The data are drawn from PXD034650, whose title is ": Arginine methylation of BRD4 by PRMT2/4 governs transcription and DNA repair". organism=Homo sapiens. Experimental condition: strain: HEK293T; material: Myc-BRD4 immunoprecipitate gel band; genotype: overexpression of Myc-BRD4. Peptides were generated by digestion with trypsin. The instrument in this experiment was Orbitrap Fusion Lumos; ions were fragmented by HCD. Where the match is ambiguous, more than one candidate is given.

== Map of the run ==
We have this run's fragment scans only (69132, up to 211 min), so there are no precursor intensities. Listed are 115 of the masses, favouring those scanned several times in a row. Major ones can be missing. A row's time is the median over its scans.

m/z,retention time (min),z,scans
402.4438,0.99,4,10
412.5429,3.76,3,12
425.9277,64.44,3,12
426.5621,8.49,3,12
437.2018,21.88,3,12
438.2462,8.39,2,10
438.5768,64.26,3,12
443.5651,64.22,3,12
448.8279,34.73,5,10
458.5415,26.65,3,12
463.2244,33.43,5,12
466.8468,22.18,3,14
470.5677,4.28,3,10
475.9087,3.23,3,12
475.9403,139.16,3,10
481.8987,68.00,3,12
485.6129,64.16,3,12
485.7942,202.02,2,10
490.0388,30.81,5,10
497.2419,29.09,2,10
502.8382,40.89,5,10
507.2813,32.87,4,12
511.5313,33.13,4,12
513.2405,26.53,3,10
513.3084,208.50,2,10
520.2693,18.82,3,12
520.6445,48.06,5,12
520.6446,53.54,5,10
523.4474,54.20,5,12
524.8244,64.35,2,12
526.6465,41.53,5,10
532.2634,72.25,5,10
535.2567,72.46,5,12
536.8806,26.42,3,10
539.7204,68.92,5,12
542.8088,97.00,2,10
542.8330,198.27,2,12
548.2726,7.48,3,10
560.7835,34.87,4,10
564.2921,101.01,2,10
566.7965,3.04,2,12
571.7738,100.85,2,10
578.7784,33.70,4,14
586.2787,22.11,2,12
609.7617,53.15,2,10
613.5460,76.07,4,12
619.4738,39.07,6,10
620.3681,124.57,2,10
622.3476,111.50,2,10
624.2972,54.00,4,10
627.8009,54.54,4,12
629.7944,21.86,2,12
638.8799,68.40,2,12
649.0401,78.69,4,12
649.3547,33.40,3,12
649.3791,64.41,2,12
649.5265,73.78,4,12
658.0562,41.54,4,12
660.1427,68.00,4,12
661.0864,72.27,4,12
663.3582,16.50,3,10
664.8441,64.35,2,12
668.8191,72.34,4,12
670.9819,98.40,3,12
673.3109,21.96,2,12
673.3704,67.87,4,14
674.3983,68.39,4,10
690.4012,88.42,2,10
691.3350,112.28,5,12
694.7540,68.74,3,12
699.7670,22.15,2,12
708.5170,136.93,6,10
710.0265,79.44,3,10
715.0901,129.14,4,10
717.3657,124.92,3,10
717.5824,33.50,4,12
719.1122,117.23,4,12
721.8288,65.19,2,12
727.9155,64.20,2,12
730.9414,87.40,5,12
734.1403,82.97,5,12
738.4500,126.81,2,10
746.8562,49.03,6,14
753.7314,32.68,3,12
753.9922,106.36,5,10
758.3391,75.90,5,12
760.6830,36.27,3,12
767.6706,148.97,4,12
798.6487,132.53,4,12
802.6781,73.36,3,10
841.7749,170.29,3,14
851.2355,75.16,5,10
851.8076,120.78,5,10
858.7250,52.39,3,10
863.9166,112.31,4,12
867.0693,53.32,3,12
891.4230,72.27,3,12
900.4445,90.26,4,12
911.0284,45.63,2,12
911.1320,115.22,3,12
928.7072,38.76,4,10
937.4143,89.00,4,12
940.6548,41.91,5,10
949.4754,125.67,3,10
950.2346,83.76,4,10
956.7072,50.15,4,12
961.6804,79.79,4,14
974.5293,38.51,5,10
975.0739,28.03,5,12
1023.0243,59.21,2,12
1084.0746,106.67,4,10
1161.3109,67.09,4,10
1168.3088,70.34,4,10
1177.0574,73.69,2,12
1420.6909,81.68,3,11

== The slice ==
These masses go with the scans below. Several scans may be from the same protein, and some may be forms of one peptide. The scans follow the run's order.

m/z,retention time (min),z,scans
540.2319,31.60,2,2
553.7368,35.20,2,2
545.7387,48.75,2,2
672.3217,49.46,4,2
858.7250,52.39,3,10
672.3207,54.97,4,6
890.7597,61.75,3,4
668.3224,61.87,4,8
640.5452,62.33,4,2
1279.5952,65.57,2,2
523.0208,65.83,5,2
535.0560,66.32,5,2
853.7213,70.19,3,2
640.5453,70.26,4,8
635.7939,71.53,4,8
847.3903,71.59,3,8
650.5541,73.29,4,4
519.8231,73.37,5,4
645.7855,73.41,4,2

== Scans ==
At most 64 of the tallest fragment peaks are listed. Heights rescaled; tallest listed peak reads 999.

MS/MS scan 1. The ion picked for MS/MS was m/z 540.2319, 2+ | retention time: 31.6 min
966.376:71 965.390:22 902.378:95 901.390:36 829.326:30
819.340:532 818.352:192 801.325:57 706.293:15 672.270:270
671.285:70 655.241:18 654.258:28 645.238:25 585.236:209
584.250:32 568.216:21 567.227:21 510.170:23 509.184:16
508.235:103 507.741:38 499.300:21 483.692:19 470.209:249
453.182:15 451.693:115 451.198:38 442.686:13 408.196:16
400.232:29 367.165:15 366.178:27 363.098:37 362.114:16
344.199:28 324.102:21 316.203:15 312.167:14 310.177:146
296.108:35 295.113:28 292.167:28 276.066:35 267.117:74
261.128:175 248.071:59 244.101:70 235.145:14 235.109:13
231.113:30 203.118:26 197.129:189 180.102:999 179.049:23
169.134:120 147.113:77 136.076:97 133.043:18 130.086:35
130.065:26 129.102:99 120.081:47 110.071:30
Peptide candidates:
* LM[+15.9949]FSN[+0.9840]C[+57.0215]YK (confidence 98%)
Source protein: Bromodomain-containing protein 4 (BRD4, O60885) (or a close relative)
Fragment matches:
y1 147.113
y2 310.177
y3 470.209
y4 585.236
y5 672.270
y6 819.340
y7 966.376
y7++ 483.692
b2 261.128
b3 408.196
y1-H2O 129.102
y1-NH3 130.086
y2-H2O 292.167
y3-NH3 453.182
y4-H2O 567.227
y4-NH3 568.216
y5-H2O 654.258
y5-NH3 655.241
y6-H2O 801.325
y7-CH4SO 902.378
y7-CH4SO++ 451.693
b2-CH4SO 197.129
b3-CH4SO 344.199
b6-CH4SO 706.293
precursor-CH4SO++ 508.235
internal FS 235.109
internal N[+0.9840]C[+57.0215]-CO 248.071
internal M[+15.9949]F-CO 267.117
internal N[+0.9840]C[+57.0215] 276.066
internal M[+15.9949]F 295.113
internal C[+57.0215]Y-CO 296.108
internal C[+57.0215]Y 324.102
internal SN[+0.9840]C[+57.0215] 363.098
internal FSN[+0.9840]C[+57.0215] 510.170
immonium F 120.081
immonium C(cam) 133.043
immonium Y 136.076

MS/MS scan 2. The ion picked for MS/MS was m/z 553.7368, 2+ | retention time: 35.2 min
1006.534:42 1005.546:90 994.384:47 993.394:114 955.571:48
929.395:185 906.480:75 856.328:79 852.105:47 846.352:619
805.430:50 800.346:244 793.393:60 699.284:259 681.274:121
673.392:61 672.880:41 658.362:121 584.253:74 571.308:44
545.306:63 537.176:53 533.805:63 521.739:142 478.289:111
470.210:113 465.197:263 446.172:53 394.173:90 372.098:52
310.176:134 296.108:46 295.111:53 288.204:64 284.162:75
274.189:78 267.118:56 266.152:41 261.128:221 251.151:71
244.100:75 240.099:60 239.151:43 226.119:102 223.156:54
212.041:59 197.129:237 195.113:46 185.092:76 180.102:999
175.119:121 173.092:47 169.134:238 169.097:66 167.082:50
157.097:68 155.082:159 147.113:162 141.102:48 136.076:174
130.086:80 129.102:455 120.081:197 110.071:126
Against scan 1, the neutral mass is about 27.01 Da heavier. Recurring here: scan 1's b2, y1, y2 and y3. Shifted by that mass: scan 1's y5 to 699.284, y6 to 846.352, y7 to 993.394.
Peptide candidates:
* LM[+15.9949]FS[+27.9949]NC[+57.0215]YK (confidence 90%)
Source protein: Bromodomain-containing protein 4 (BRD4, O60885) (or a close relative)
Fragment matches:
y1 147.113
y2 310.176
y3 470.210
y4 584.253
y5 699.284
y6 846.352
y7 993.394
b2 261.128
y1-H2O 129.102
y1-NH3 130.086
y5-H2O 681.274
b2-CH4SO 197.129
precursor-CH4SO++ 521.739
internal FS[+27.9949]NC[+57.0215] 537.176
immonium F 120.081
immonium Y 136.076

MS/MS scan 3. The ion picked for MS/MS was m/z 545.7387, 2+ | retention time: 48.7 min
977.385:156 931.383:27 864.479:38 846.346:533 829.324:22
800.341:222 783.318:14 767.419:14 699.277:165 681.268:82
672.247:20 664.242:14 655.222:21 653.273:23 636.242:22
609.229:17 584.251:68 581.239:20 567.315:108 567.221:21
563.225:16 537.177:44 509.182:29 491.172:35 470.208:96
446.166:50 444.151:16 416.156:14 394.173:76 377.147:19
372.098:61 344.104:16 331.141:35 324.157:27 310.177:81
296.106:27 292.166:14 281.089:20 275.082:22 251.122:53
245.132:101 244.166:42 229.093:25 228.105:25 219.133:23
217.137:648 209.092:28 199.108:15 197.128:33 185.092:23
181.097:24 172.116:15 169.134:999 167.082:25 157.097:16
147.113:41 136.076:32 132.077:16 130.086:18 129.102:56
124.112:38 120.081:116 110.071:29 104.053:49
Compared with scan 2, the neutral mass is about 16.00 Da lighter. Recurring here: scan 2's y1, y2, y3, y4, y5 and y6. Moved by the same mass: scan 2's b2 to 245.132, y7 to 977.385.
Peptide candidates:
* LMFS[+27.9949]NC[+57.0215]YK (confidence 90%)
Source protein: Bromodomain-containing protein 4 (BRD4, O60885) (or a close relative)
Fragment matches:
y1 147.113
y2 310.177
y3 470.208
y4 584.251
y5 699.277
y6 846.346
y7 977.385
b2 245.132
y1-H2O 129.102
y1-NH3 130.086
y2-H2O 292.166
y4-NH3 567.221
y5-H2O 681.268
y6-NH3 829.324
a2 217.137
internal NC[+57.0215] 275.082
internal FS[+27.9949]N 377.147
internal FS[+27.9949]NC[+57.0215] 537.177
immonium M 104.053
immonium F 120.081
immonium Y 136.076

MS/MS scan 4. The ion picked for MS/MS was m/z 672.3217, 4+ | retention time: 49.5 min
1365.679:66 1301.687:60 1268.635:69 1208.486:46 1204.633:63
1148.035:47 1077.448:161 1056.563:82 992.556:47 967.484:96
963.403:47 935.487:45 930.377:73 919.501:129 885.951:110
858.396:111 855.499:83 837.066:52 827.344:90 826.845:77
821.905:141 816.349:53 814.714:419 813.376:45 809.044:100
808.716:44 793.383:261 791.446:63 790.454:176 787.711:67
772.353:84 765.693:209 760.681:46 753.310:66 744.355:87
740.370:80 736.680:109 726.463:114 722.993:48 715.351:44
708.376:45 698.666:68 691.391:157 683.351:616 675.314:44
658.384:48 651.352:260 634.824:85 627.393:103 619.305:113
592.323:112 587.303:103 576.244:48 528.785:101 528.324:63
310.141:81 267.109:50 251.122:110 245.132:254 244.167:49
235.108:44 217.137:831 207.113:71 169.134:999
Peptide candidates:
* LMFSNC[+57.0215]YKYNPPDHEVVAM[+15.9949]ARK (confidence 99%)
Source protein: Bromodomain-containing protein 4 (BRD4, O60885) (or a close relative)
Fragment matches:
y5 592.323
y6 691.391
y7 790.454
y8 919.501
y9 1056.563
y9++ 528.785
y11 1268.635
y11++ 634.824
y12++ 683.351
y13++ 740.370
y14++ 821.905
y15++ 885.951
y16++ 967.484
y17+++ 698.666
y18+++ 736.680
y19++ 1148.035
y19+++ 765.693
y20+++ 814.714
y21+++ 858.396
b2 245.132
b6 753.310
y5-CH4SO 528.324
y6-CH4SO 627.393
y7-CH4SO 726.463
y8-CH4SO 855.499
y12-CH4SO 1301.687
y12-CH4SO++ 651.352
y13-CH4SO++ 708.376
y16-CH4SO++ 935.487
b5-NH3 576.244
a2 217.137
internal FS-CO 207.113
internal FS 235.108
internal HE 267.109
internal PPD 310.141

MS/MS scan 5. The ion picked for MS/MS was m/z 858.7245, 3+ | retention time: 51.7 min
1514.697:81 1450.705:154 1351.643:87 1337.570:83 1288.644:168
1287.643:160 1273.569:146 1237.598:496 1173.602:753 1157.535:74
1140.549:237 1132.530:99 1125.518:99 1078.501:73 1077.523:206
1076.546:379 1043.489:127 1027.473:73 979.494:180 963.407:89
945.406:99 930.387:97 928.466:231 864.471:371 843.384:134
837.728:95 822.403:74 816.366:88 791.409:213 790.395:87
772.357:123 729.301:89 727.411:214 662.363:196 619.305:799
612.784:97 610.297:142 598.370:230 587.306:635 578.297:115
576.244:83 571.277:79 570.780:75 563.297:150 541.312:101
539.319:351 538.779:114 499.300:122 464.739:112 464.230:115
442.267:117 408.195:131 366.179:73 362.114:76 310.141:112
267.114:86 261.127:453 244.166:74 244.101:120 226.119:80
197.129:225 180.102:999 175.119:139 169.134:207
Peptide candidates:
* LM[+15.9949]FSNC[+57.0215]YKYNPPDHEVVAM[+15.9949]AR (confidence 99%)
Source protein: Bromodomain-containing protein 4 (BRD4, O60885) (or a close relative)
Fragment matches:
y1 175.119
y4 464.230
y5 563.297
y6 662.363
y7 791.409
y8 928.466
y8++ 464.739
y9 1043.489
y10 1140.549
y10++ 570.780
y11 1237.598
y11++ 619.305
y12 1351.643
y13 1514.697
y19++ 1157.535
b2 261.127
b3 408.195
b10 1337.570
y5-CH4SO 499.300
y6-CH4SO 598.370
y7-CH4SO 727.411
y8-CH4SO 864.471
y9-CH4SO 979.494
y10-CH4SO 1076.546
y10-CH4SO++ 538.779
y11-CH4SO 1173.602
y11-CH4SO++ 587.306
y11-H2O++ 610.297
y12-CH4SO 1287.643
y13-CH4SO 1450.705
y19-CH4SO++ 1125.518
b2-CH4SO 197.129
b10-CH4SO 1273.569
internal PPD 310.141
internal SNC[+57.0215] 362.114
internal HEV 366.179
internal PPDHE 576.244
y10++ isotope 571.277
y12-CH4SO isotope 1288.644

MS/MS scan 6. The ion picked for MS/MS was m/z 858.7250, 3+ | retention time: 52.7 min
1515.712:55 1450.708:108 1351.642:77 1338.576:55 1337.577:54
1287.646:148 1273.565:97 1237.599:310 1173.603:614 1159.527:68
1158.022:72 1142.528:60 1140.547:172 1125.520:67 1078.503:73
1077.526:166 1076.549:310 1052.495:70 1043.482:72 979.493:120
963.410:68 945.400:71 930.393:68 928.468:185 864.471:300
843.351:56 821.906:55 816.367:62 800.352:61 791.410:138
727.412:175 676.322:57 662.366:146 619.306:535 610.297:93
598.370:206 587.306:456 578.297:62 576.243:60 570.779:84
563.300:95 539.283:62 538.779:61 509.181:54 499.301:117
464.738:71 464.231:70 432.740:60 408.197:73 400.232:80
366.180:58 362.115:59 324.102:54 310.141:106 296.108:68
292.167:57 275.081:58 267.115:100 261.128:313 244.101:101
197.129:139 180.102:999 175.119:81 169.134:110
Same precursor as scan 5. Recurring here: scan 5's y7, y8, y8++, y10, y10++, y11, y11++ and y12.
Peptide candidates:
* LM[+15.9949]FSNC[+57.0215]YKYNPPDHEVVAM[+15.9949]AR (confidence 99%)
Source protein: Bromodomain-containing protein 4 (BRD4, O60885) (or a close relative)
Fragment matches:
y1 175.119
y4 464.231
y5 563.300
y6 662.366
y7 791.410
y8 928.468
y8++ 464.738
y10 1140.547
y10++ 570.779
y11 1237.599
y11++ 619.306
y12 1351.642
y12++ 676.322
y14++ 821.906
b2 261.128
b3 408.197
b10 1337.577
y4-CH4SO 400.232
y5-CH4SO 499.301
y6-CH4SO 598.370
y7-CH4SO 727.412
y8-CH4SO 864.471
y8-CH4SO++ 432.740
y9-CH4SO 979.493
y10-CH4SO 1076.549
y10-CH4SO++ 538.779
y11-CH4SO 1173.603
y11-CH4SO++ 587.306
y11-H2O++ 610.297
y12-CH4SO 1287.646
y13-CH4SO 1450.708
b2-CH4SO 197.129
b9-CH4SO 1159.527
b10-CH4SO 1273.565
internal PPD 310.141
internal SNC[+57.0215] 362.115
internal HEV 366.180
internal FSNC[+57.0215] 509.181
internal PPDHE 576.243
y10-CH4SO++ isotope 539.283
b10 isotope 1338.576

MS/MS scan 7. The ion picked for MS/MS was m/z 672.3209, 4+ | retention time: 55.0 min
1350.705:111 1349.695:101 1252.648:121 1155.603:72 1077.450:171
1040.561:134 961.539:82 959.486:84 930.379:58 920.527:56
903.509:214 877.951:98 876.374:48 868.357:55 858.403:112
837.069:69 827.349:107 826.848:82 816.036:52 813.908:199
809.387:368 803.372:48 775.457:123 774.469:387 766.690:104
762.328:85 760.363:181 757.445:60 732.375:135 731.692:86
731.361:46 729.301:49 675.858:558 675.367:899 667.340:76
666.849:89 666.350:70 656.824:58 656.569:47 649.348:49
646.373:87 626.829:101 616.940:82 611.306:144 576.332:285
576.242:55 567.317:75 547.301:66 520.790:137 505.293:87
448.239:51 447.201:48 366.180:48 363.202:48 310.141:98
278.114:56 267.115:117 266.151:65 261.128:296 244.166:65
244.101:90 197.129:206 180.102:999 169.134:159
Compared with scan 6, the neutral mass is about 112.10 Da heavier. Shared peaks include scan 6's b2. Shifted by that mass, divided by the ion's charge: that scan's y4 to 576.332 (y5 here), y6 to 774.469 (y7 here), y7 to 903.509 (y8 here), y8 to 1040.561 (y9 here), y8++ to 520.790 (y9++ here).
Peptide candidates:
* LM[+15.9949]FSNC[+57.0215]YKYNPPDHEVVAMARK (confidence 99%)
Source protein: Bromodomain-containing protein 4 (BRD4, O60885) (or a close relative)
Fragment matches:
y4 505.293
y5 576.332
y7 774.469
y8 903.509
y9 1040.561
y9++ 520.790
y10 1155.603
y11 1252.648
y11++ 626.829
y12 1349.695
y13++ 732.375
y14++ 813.908
y15++ 877.951
y16++ 959.486
y18+++ 731.361
y19+++ 760.363
y20+++ 809.387
y21+++ 858.403
b2 261.128
y7-NH3 757.445
y12-H2O++ 666.350
y12-NH3++ 666.849
b2-CH4SO 197.129
internal PPD 310.141
internal HEV 366.180
internal PPDH 447.201
internal PPDHE 576.242
y18+++ isotope 731.692
y12 isotope 1350.705

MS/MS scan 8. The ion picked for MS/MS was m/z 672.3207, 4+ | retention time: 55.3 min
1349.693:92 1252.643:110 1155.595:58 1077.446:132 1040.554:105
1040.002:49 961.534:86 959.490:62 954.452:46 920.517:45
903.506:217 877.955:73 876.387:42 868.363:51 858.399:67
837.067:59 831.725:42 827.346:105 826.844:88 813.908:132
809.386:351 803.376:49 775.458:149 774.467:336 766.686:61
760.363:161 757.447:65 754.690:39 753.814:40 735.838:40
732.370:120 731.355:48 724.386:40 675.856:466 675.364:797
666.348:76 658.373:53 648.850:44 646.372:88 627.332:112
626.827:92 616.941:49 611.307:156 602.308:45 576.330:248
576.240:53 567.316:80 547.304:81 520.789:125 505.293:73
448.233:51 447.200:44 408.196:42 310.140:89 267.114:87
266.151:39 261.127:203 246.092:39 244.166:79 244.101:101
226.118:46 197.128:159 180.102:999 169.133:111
Same precursor as scan 7 and at about the same time. Shared peaks include scan 7's y13++, y14++, y15++, y16++, y18+++, y19+++, y20+++ and y21+++.
Peptide candidates:
* LM[+15.9949]FSNC[+57.0215]YKYNPPDHEVVAMARK (confidence 99%)
Source protein: Bromodomain-containing protein 4 (BRD4, O60885) (or a close relative)
Fragment matches:
y4 505.293
y5 576.330
y7 774.467
y8 903.506
y9++ 520.789
y10 1155.595
y11 1252.643
y11++ 626.827
y12 1349.693
y13++ 732.370
y14++ 813.908
y15++ 877.955
y16++ 959.490
y18+++ 731.355
y19+++ 760.363
y20+++ 809.386
y21+++ 858.399
b2 261.127
b3 408.196
y6-NH3 658.373
y7-NH3 757.447
y12-H2O++ 666.348
b2-CH4SO 197.128
b7-CH4SO 868.363
internal PPD 310.140
internal PPDH 447.200
internal PPDHE 576.240
y11++ isotope 627.332

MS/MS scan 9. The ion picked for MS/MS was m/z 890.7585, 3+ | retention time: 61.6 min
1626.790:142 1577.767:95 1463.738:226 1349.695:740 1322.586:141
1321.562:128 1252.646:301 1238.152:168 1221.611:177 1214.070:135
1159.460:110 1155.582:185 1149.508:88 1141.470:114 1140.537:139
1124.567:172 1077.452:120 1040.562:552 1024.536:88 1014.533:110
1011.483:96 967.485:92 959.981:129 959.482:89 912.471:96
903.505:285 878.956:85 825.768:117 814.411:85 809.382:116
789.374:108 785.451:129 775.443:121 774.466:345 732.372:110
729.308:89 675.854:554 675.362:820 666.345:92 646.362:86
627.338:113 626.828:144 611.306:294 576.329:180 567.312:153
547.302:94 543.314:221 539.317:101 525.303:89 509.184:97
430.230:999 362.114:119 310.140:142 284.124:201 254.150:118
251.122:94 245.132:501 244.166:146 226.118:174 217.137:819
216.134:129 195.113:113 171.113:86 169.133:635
Against scan 8, the neutral mass is about 16.00 Da lighter. The peaks in common include scan 8's y8, y10, y11, y11++, y12, y13++, y16++ and y20+++. Shifted by that mass: scan 8's b2 to 245.132.
Peptide candidates:
* LMFSNC[+57.0215]YKYNPPDHEVVAMARK (confidence 99%)
Source protein: Bromodomain-containing protein 4 (BRD4, O60885) (or a close relative)
Fragment matches:
y5 576.329
y7 774.466
y8 903.505
y9 1040.562
y10 1155.582
y11 1252.646
y11++ 626.828
y12 1349.695
y12++ 675.362
y13 1463.738
y13++ 732.372
y14 1626.790
y16++ 959.482
y20+++ 809.382
b2 245.132
b10 1321.562
y12-H2O++ 666.345
a2 217.137
internal VA 171.113
internal PP 195.113
internal PPD 310.140
internal SNC[+57.0215] 362.114
y16++ isotope 959.981

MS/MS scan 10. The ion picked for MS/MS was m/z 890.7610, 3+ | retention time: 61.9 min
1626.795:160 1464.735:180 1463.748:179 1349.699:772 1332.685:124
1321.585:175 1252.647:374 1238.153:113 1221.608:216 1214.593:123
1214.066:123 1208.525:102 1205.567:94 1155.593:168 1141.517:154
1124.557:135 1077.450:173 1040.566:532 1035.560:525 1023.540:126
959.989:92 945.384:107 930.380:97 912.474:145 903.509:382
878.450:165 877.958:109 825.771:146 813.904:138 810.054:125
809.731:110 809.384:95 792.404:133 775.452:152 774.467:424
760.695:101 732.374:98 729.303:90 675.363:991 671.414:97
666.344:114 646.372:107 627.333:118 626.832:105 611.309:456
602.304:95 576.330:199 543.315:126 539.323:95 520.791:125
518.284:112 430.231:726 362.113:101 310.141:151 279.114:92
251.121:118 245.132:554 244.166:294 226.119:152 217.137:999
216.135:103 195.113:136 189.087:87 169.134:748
Same precursor as scan 9 and at about the same time. Recurring here: scan 9's y11, y11++, y12, y12++, y13, y13++, y14 and y20+++.
Peptide candidates:
* LMFSNC[+57.0215]YKYNPPDHEVVAMARK (confidence 99%)
Source protein: Bromodomain-containing protein 4 (BRD4, O60885) (or a close relative)
Fragment matches:
y5 576.330
y7 774.467
y8 903.509
y9 1040.566
y9++ 520.791
y10 1155.593
y11 1252.647
y11++ 626.832
y12 1349.699
y12++ 675.363
y13 1463.748
y13++ 732.374
y14 1626.795
y14++ 813.904
y15++ 877.958
y20+++ 809.384
b2 245.132
b10 1321.585
y9-NH3 1023.540
y12-NH3 1332.685
y12-H2O++ 666.344
a2 217.137
internal PP 195.113
internal MF-CO 251.121
internal MF 279.114
internal PPD 310.141
internal SNC[+57.0215] 362.113
y11++ isotope 627.333

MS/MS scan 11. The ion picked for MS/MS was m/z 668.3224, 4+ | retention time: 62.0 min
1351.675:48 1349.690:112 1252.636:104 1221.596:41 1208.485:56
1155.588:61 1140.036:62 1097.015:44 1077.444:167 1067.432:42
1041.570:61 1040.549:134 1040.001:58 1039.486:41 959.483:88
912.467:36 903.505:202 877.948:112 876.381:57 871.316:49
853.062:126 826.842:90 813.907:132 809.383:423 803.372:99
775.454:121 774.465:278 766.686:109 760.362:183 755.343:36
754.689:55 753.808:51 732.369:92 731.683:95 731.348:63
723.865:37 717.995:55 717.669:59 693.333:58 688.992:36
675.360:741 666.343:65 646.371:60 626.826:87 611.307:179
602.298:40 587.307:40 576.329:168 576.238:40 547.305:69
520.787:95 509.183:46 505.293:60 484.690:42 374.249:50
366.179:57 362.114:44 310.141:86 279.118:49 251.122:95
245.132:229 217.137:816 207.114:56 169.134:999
Same neutral mass as scan 10, at another charge and at about the same time. The peaks in common include scan 10's y11, y11++, y12, y12++, y13++, y14++, y15++ and y20+++.
Peptide candidates:
* LMFSNC[+57.0215]YKYNPPDHEVVAMARK (confidence 99%)
Source protein: Bromodomain-containing protein 4 (BRD4, O60885) (or a close relative)
Fragment matches:
y3 374.249
y4 505.293
y5 576.329
y7 774.465
y8 903.505
y9 1040.549
y9++ 520.787
y10 1155.588
y11 1252.636
y11++ 626.826
y12 1349.690
y12++ 675.360
y13++ 732.369
y14++ 813.907
y15++ 877.948
y16++ 959.483
y17++ 1039.486
y17+++ 693.333
y18+++ 731.348
y19++ 1140.036
y19+++ 760.362
y20+++ 809.383
y21+++ 853.062
b2 245.132
y12-H2O++ 666.343
y13-NH3++ 723.865
b5-NH3 576.238
a2 217.137
internal MF-CO 251.122
internal MF 279.118
internal PPD 310.141
internal SNC[+57.0215] 362.114
internal HEV 366.179
internal FSNC[+57.0215] 509.183
y18+++ isotope 731.683

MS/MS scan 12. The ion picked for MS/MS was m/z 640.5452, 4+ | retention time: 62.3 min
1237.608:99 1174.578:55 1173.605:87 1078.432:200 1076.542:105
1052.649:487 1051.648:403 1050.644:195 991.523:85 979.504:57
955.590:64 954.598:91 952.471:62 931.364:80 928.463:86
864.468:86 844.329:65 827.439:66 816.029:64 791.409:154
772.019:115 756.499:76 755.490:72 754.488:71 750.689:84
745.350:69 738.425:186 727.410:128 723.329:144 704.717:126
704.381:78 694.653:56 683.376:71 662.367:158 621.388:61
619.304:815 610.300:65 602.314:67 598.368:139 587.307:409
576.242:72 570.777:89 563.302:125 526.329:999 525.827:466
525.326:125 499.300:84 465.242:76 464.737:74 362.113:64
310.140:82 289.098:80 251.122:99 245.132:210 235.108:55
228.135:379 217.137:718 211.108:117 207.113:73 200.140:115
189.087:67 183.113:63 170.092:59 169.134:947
Peptide candidates:
* LMFSN[+0.9840]C[+57.0215]YKYNPPDHEVVAM[+15.9949]AR (confidence 35%)
* LMFSNC[+57.0215]YKYN[+0.9840]PPDHEVVAM[+15.9949]AR (confidence 30%)
* LMFSNC[+57.0215]YKYNPPDHEVVAM[+15.9949]AR isolated at M+1 (confidence 30%)
Source protein: Bromodomain-containing protein 4 (BRD4, O60885) (or a close relative)
Fragment matches (first sequence):
y5 563.302
y6 662.367
y7 791.409
y8 928.463
y8++ 464.737
y10++ 570.777
y11 1237.608
y11++ 619.304
y18+++ 723.329
y20+++ 816.029
b2 245.132
b19+++ 772.019
y5-CH4SO 499.300
y6-CH4SO 598.368
y7-CH4SO 727.410
y8-CH4SO 864.468
y9-CH4SO 979.504
y11-CH4SO 1173.605
y11-CH4SO++ 587.307
y11-H2O++ 610.300
b5-H2O 576.242
a2 217.137
internal PPD 310.140
y8++ isotope 465.242

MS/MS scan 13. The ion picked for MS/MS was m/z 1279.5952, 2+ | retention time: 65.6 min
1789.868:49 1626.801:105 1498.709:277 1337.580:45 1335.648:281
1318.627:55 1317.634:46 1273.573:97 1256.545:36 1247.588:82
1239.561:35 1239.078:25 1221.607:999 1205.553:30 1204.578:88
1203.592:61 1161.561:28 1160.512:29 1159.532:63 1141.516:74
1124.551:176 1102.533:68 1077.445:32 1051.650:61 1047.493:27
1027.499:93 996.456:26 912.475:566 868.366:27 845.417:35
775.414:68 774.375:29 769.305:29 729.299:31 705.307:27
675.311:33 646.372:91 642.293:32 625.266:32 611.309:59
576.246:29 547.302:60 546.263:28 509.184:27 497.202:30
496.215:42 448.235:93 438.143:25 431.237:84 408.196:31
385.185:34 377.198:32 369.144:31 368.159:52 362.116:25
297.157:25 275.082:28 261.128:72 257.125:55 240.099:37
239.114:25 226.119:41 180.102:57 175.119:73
Relative to scan 5, the neutral mass is about 15.98 Da lighter. Shared peaks include that scan's b2, b3, b10 and y1. Shifted by that mass: scan 5's y6 to 646.372, y8 to 912.475, y9 to 1027.499, y10 to 1124.551, y11 to 1221.607.
Peptide candidates:
* LM[+15.9949]FSNC[+57.0215]YKYNPPDHEVVAMAR (confidence 90%)
Source protein: Bromodomain-containing protein 4 (BRD4, O60885) (or a close relative)
Fragment matches:
y1 175.119
y3 377.198
y4 448.235
y5 547.302
y6 646.372
y7 775.414
y8 912.475
y9 1027.499
y10 1124.551
y11 1221.607
y11++ 611.309
y12 1335.648
y13 1498.709
y14 1626.801
y15 1789.868
b2 261.128
b3 408.196
b6 769.305
b10 1337.580
y11-H2O 1203.592
y11-NH3 1204.578
y12-H2O 1317.634
y12-NH3 1318.627
b6-CH4SO 705.307
b7-CH4SO 868.366
b8-CH4SO 996.456
b9-CH4SO 1159.532
b10-CH4SO 1273.573
precursor-CH4SO++ 1247.588
internal NC[+57.0215] 275.082
internal SNC[+57.0215] 362.116
internal NC[+57.0215]Y 438.143
internal FSNC[+57.0215] 509.184
internal PPDHE 576.246
internal PPDHEV 675.311

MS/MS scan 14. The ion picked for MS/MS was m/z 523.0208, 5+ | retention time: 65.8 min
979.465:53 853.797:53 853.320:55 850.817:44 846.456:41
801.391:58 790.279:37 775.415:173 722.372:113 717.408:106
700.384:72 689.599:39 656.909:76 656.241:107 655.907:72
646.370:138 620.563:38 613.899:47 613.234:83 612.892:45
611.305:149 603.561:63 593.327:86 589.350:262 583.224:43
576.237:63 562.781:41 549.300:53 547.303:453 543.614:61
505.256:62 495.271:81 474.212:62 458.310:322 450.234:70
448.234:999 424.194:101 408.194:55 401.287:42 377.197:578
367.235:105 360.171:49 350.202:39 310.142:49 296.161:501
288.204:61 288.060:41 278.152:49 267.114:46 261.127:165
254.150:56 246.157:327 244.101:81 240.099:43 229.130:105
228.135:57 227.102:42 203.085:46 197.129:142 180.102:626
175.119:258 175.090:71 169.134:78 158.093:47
Peptide candidates: none found

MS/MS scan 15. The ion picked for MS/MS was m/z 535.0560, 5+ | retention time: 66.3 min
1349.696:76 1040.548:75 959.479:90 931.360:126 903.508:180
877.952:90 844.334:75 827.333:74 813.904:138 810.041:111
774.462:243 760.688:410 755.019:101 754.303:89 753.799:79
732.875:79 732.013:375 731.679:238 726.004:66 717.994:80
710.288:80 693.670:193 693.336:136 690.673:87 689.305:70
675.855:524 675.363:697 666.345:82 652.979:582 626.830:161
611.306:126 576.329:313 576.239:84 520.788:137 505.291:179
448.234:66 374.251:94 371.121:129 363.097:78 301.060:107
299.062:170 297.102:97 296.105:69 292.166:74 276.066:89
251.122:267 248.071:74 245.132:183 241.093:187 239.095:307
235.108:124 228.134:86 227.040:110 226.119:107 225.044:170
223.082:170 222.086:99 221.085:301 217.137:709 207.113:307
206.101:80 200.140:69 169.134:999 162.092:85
Compared with scan 10, the neutral mass is about 0.98 Da heavier. Recurring here: scan 10's y7, y8, y9++, y11++, y12, y12++, y14++ and y15++.
Peptide candidates:
* LMFSN[+0.9840]C[+57.0215]YKYNPPDHEVVAMARK (confidence 95%)
Source protein: Bromodomain-containing protein 4 (BRD4, O60885) (or a close relative)
Fragment matches:
y3 374.251
y4 505.291
y5 576.329
y7 774.462
y8 903.508
y9++ 520.788
y11++ 626.830
y12 1349.696
y12++ 675.363
y14++ 813.904
y15++ 877.952
y16++ 959.479
y17+++ 693.336
y18+++ 731.679
y19+++ 760.688
b2 245.132
y12-H2O++ 666.345
a2 217.137
internal SN[+0.9840]C[+57.0215] 363.097
internal PPDHE 576.239
y17+++ isotope 693.670
y18+++ isotope 732.013

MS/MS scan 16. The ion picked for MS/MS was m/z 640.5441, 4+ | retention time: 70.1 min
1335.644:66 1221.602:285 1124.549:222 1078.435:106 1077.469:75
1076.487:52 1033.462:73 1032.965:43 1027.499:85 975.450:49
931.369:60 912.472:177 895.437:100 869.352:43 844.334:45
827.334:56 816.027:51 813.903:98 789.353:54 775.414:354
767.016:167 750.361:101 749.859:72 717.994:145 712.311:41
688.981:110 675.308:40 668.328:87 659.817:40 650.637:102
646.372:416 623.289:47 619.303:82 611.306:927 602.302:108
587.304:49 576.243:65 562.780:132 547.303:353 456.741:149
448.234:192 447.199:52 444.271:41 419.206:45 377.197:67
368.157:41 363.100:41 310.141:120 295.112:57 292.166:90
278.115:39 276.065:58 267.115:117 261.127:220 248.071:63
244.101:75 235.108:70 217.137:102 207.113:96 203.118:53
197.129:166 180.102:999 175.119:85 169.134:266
Compared with scan 13, this peptide measures about 0.97 Da heavier. The peaks in common include that scan's y6, y7, y8, y9, y10, y11, y11++ and y12.
Peptide candidates:
* LM[+15.9949]FSN[+0.9840]C[+57.0215]YKYNPPDHEVVAMAR (confidence 98%)
Source protein: Bromodomain-containing protein 4 (BRD4, O60885) (or a close relative)
Fragment matches:
y1 175.119
y3 377.197
y4 448.234
y5 547.303
y6 646.372
y7 775.414
y8 912.472
y8++ 456.741
y9 1027.499
y10 1124.549
y10++ 562.780
y11 1221.602
y11++ 611.306
y12 1335.644
y12++ 668.328
y13++ 749.859
y14++ 813.903
y15++ 895.437
y16++ 975.450
y16+++ 650.637
y17++ 1032.965
y17+++ 688.981
y18++ 1076.487
y18+++ 717.994
y19+++ 767.016
y20+++ 816.027
b2 261.127
y11-H2O++ 602.302
y12-NH3++ 659.817
b2-CH4SO 197.129
b7-CH4SO 869.352
internal FS-CO 207.113
internal FS 235.108
internal N[+0.9840]C[+57.0215]-CO 248.071
internal M[+15.9949]F-CO 267.115
internal N[+0.9840]C[+57.0215] 276.065
internal YN 278.115
internal YK 292.166
internal M[+15.9949]F 295.112
internal PPD 310.141
internal SN[+0.9840]C[+57.0215] 363.100
internal PPDH 447.199
internal PPDHE 576.243
internal PPDHEV 675.308
y13++ isotope 750.361
y17++ isotope 1033.462

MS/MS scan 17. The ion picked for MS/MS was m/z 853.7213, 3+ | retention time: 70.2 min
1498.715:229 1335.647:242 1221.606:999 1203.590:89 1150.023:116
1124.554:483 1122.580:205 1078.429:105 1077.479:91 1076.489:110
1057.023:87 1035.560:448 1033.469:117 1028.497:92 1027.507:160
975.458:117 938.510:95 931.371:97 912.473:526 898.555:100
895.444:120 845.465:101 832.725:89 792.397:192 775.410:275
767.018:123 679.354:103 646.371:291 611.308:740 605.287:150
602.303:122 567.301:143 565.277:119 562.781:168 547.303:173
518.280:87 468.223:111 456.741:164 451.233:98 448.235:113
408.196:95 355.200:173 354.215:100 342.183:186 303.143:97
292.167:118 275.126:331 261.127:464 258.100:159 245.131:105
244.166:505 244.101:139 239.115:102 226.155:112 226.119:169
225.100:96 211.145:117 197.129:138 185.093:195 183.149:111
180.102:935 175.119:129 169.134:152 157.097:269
The same neutral mass as scan 16, in a different charge state and at about the same time. Shared peaks include that scan's y10++, y11, y11++, y12, y15++, y16++, y18++ and y19+++.
Peptide candidates:
* LM[+15.9949]FSN[+0.9840]C[+57.0215]YKYNPPDHEVVAMAR (confidence 95%)
Source protein: Bromodomain-containing protein 4 (BRD4, O60885) (or a close relative)
Fragment matches:
y1 175.119
y4 448.235
y5 547.303
y6 646.371
y7 775.410
y8 912.473
y8++ 456.741
y9 1027.507
y10 1124.554
y10++ 562.781
y11 1221.606
y11++ 611.308
y12 1335.647
y13 1498.715
y15++ 895.444
y16++ 975.458
y18++ 1076.489
y19++ 1150.023
y19+++ 767.018
b2 261.127
b3 408.196
y11-H2O 1203.590
y11-H2O++ 602.303
b2-CH4SO 197.129
internal YK 292.167

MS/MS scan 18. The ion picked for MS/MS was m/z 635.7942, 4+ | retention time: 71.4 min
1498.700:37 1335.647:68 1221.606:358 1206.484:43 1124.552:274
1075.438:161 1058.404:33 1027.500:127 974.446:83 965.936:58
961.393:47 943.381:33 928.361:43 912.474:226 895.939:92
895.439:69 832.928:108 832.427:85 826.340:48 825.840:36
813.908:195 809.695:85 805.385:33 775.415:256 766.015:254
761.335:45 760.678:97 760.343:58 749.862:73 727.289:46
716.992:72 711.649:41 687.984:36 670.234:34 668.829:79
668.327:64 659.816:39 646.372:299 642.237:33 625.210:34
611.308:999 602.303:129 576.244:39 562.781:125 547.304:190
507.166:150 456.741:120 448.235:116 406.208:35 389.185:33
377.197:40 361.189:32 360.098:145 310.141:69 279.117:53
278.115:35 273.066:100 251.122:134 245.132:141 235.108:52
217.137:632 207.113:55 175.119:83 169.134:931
Compared with scan 13, this peptide measures about 18.03 Da lighter. Recurring here: scan 13's y7, y8, y9, y10, y11, y11++, y12 and y13.
Peptide candidates:
* LM[+15.9949]FS[-18.0106]NC[+57.0215]YKYNPPDHEVVAMAR (confidence 85%)
Source protein: Bromodomain-containing protein 4 (BRD4, O60885) (or a close relative)
Fragment matches:
y1 175.119
y3 377.197
y4 448.235
y5 547.304
y6 646.372
y7 775.415
y8 912.474
y8++ 456.741
y9 1027.500
y10 1124.552
y10++ 562.781
y11 1221.606
y11++ 611.308
y12 1335.647
y12++ 668.327
y13 1498.700
y13++ 749.862
y14++ 813.908
y15++ 895.439
y19+++ 760.678
y20+++ 809.695
y11-H2O++ 602.303
y12-NH3++ 659.816
internal YN 278.115
internal PPD 310.141
internal KYN 406.208
internal S[-18.0106]NC[+57.0215]Y 507.166
internal PPDHE 576.244
y12++ isotope 668.829
y15++ isotope 895.939

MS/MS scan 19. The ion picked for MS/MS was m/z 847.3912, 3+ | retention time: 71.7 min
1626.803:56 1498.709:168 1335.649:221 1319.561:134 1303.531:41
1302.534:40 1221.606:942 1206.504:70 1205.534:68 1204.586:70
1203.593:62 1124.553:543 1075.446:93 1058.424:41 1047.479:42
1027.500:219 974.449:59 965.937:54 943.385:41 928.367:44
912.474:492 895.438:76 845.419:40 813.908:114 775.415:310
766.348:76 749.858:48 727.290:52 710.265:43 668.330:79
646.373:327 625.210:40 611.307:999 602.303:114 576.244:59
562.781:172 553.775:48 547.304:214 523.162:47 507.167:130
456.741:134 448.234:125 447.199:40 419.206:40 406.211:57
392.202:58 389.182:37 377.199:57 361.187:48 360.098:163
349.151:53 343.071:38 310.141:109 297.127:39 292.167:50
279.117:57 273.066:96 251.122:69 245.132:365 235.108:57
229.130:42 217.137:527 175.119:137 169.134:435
Same neutral mass as scan 18, at another charge and at about the same time. Shared peaks include that scan's y11, y11++, y12, y12++, y13, y13++, y14++ and y15++.
Peptide candidates:
* LM[+15.9949]FS[-18.0106]NC[+57.0215]YKYNPPDHEVVAMAR (confidence 85%)
Source protein: Bromodomain-containing protein 4 (BRD4, O60885) (or a close relative)
Fragment matches:
y1 175.119
y3 377.199
y4 448.234
y5 547.304
y6 646.373
y7 775.415
y8 912.474
y8++ 456.741
y9 1027.500
y10 1124.553
y10++ 562.781
y11 1221.606
y11++ 611.307
y12 1335.649
y12++ 668.330
y13 1498.709
y13++ 749.858
y14 1626.803
y14++ 813.908
y15++ 895.438
b10 1319.561
y2-NH3 229.130
y10-H2O++ 553.775
y11-H2O 1203.593
y11-NH3 1204.586
y11-H2O++ 602.303
b10-NH3 1302.534
internal YK 292.167
internal PPD 310.141
internal KYN 406.211
internal PPDH 447.199
internal S[-18.0106]NC[+57.0215]Y 507.167
internal PPDHE 576.244
b10-NH3 isotope 1303.531

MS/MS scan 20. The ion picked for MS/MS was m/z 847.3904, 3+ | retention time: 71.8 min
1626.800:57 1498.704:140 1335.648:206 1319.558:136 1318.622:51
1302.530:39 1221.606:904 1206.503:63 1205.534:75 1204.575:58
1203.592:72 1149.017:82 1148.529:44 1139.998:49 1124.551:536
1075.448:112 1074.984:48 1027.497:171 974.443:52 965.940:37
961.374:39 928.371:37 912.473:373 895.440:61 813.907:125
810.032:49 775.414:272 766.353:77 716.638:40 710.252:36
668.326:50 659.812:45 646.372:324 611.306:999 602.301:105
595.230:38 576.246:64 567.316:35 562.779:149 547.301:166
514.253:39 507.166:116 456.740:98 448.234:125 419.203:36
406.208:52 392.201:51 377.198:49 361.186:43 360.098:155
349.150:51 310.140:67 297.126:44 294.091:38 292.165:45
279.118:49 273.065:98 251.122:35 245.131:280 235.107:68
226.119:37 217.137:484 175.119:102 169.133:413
The same neutral mass as scan 18, in a different charge state and at about the same time. Shared peaks include scan 18's y10++, y11, y11++, y12, y12++, y13, y14++ and y15++.
Peptide candidates:
* LM[+15.9949]FS[-18.0106]NC[+57.0215]YKYNPPDHEVVAMAR (confidence 85%)
Source protein: Bromodomain-containing protein 4 (BRD4, O60885) (or a close relative)
Fragment matches:
y1 175.119
y3 377.198
y4 448.234
y5 547.301
y6 646.372
y7 775.414
y8 912.473
y8++ 456.740
y9 1027.497
y9++ 514.253
y10 1124.551
y10++ 562.779
y11 1221.606
y11++ 611.306
y12 1335.648
y12++ 668.326
y13 1498.704
y14 1626.800
y14++ 813.907
y15++ 895.440
b10 1319.558
y11-H2O 1203.592
y11-NH3 1204.575
y11-H2O++ 602.301
y12-NH3 1318.622
y12-NH3++ 659.812
b10-NH3 1302.530
internal YK 292.165
internal PPD 310.140
internal KYN 406.208
internal S[-18.0106]NC[+57.0215]Y 507.166

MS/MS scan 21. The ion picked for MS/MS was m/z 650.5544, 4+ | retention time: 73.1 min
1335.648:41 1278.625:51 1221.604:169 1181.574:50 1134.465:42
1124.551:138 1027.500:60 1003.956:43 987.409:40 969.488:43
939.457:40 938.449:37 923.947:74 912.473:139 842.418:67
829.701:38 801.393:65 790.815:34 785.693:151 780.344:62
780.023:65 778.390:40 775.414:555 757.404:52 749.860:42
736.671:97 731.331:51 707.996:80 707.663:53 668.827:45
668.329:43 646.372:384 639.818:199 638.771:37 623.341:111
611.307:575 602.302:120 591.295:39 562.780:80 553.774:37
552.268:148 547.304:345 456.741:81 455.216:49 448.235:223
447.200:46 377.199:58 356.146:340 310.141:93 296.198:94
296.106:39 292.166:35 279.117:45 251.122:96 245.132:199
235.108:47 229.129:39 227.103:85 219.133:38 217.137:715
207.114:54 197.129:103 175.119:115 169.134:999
Relative to scan 13, this peptide measures about 41.01 Da heavier. Recurring here: scan 13's y6, y7, y8, y9, y10, y11, y11++ and y12.
Peptide candidates:
* LMFSNC[+57.0215]YK[+57.0215]YNPPDHEVVAMAR (confidence 90%)
Source protein: Bromodomain-containing protein 4 (BRD4, O60885) (or a close relative)
Fragment matches:
y1 175.119
y3 377.199
y4 448.235
y5 547.304
y6 646.372
y7 775.414
y8 912.473
y8++ 456.741
y9 1027.500
y10 1124.551
y10++ 562.780
y11 1221.604
y11++ 611.307
y12 1335.648
y12++ 668.329
y13++ 749.860
y14++ 842.418
y15++ 923.947
y16++ 1003.956
y17+++ 707.663
y18+++ 736.671
y19+++ 785.693
b2 245.132
y2-NH3 229.129
y7-H2O 757.404
y10-H2O++ 553.774
y11-H2O++ 602.302
a2 217.137
internal FS-CO 207.114
internal FS 235.108
internal MF-CO 251.122
internal MF 279.117
internal PPD 310.141
internal PPDH 447.200
y12++ isotope 668.827
y17+++ isotope 707.996

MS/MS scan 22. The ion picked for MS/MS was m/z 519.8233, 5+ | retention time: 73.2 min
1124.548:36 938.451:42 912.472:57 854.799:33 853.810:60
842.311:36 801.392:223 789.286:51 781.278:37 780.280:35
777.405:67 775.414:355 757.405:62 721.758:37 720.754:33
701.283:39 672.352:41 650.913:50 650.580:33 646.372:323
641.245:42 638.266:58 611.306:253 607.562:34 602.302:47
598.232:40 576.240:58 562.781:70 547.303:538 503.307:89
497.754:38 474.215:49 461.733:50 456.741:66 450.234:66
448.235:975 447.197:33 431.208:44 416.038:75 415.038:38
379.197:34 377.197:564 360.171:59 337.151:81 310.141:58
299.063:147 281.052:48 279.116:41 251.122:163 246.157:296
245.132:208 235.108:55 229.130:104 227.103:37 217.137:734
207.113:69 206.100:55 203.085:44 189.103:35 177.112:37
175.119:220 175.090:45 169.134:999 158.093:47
Peptide candidates: unassigned

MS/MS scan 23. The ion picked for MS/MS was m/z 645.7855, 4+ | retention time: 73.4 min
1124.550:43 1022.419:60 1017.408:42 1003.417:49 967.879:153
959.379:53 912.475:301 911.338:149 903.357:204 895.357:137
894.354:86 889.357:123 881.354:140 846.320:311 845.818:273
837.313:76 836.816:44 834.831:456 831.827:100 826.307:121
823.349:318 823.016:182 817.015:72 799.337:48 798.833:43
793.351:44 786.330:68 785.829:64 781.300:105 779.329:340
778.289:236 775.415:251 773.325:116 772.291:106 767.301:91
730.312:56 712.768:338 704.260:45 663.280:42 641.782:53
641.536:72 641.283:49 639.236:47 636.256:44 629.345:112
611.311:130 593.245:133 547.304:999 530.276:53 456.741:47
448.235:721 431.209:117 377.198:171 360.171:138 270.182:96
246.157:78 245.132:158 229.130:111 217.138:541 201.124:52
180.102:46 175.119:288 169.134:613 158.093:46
Peptide candidates: no reliable match

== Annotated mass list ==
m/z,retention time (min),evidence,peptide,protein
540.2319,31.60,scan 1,LM[+15.9949]FSN[+0.9840]C[+57.0215]YK,BRD4 (or a close relative)
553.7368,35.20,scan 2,LM[+15.9949]FS[+27.9949]NC[+57.0215]YK,BRD4 (or a close relative)
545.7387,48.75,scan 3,LMFS[+27.9949]NC[+57.0215]YK,BRD4 (or a close relative)
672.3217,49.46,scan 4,LMFSNC[+57.0215]YKYNPPDHEVVAM[+15.9949]ARK,BRD4 (or a close relative)
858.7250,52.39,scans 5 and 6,LM[+15.9949]FSNC[+57.0215]YKYNPPDHEVVAM[+15.9949]AR,BRD4 (or a close relative)
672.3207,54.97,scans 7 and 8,LM[+15.9949]FSNC[+57.0215]YKYNPPDHEVVAMARK,BRD4 (or a close relative)
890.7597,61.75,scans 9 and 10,LMFSNC[+57.0215]YKYNPPDHEVVAMARK,BRD4 (or a close relative)
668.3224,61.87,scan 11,LMFSNC[+57.0215]YKYNPPDHEVVAMARK,BRD4 (or a close relative)
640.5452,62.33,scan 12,LMFSN[+0.9840]C[+57.0215]YKYNPPDHEVVAM[+15.9949]AR (modification uncertain),BRD4 (or a close relative)
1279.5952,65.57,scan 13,LM[+15.9949]FSNC[+57.0215]YKYNPPDHEVVAMAR,BRD4 (or a close relative)
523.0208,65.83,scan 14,unassigned,-
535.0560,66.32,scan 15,LMFSN[+0.9840]C[+57.0215]YKYNPPDHEVVAMARK,BRD4 (or a close relative)
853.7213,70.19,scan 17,LM[+15.9949]FSN[+0.9840]C[+57.0215]YKYNPPDHEVVAMAR,BRD4 (or a close relative)
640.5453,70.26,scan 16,LM[+15.9949]FSN[+0.9840]C[+57.0215]YKYNPPDHEVVAMAR,BRD4 (or a close relative)
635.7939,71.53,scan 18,LM[+15.9949]FS[-18.0106]NC[+57.0215]YKYNPPDHEVVAMAR,BRD4 (or a close relative)
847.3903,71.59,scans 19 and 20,LM[+15.9949]FS[-18.0106]NC[+57.0215]YKYNPPDHEVVAMAR,BRD4 (or a close relative)
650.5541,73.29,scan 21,LMFSNC[+57.0215]YK[+57.0215]YNPPDHEVVAMAR,BRD4 (or a close relative)
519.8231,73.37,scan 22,unassigned,-
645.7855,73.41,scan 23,unassigned,-

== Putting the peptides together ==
- Scans 1, 2, 3, 4, 5, 6, 7, 8, 9, 10, 11, 12, 13, 15, 16, 17, 18, 19, 20 and 21: 3 peptides of Bromodomain-containing protein 4 (BRD4, O60885). These scans cover residues 424-445 of its 1362 residues. Each could also come from a close relative.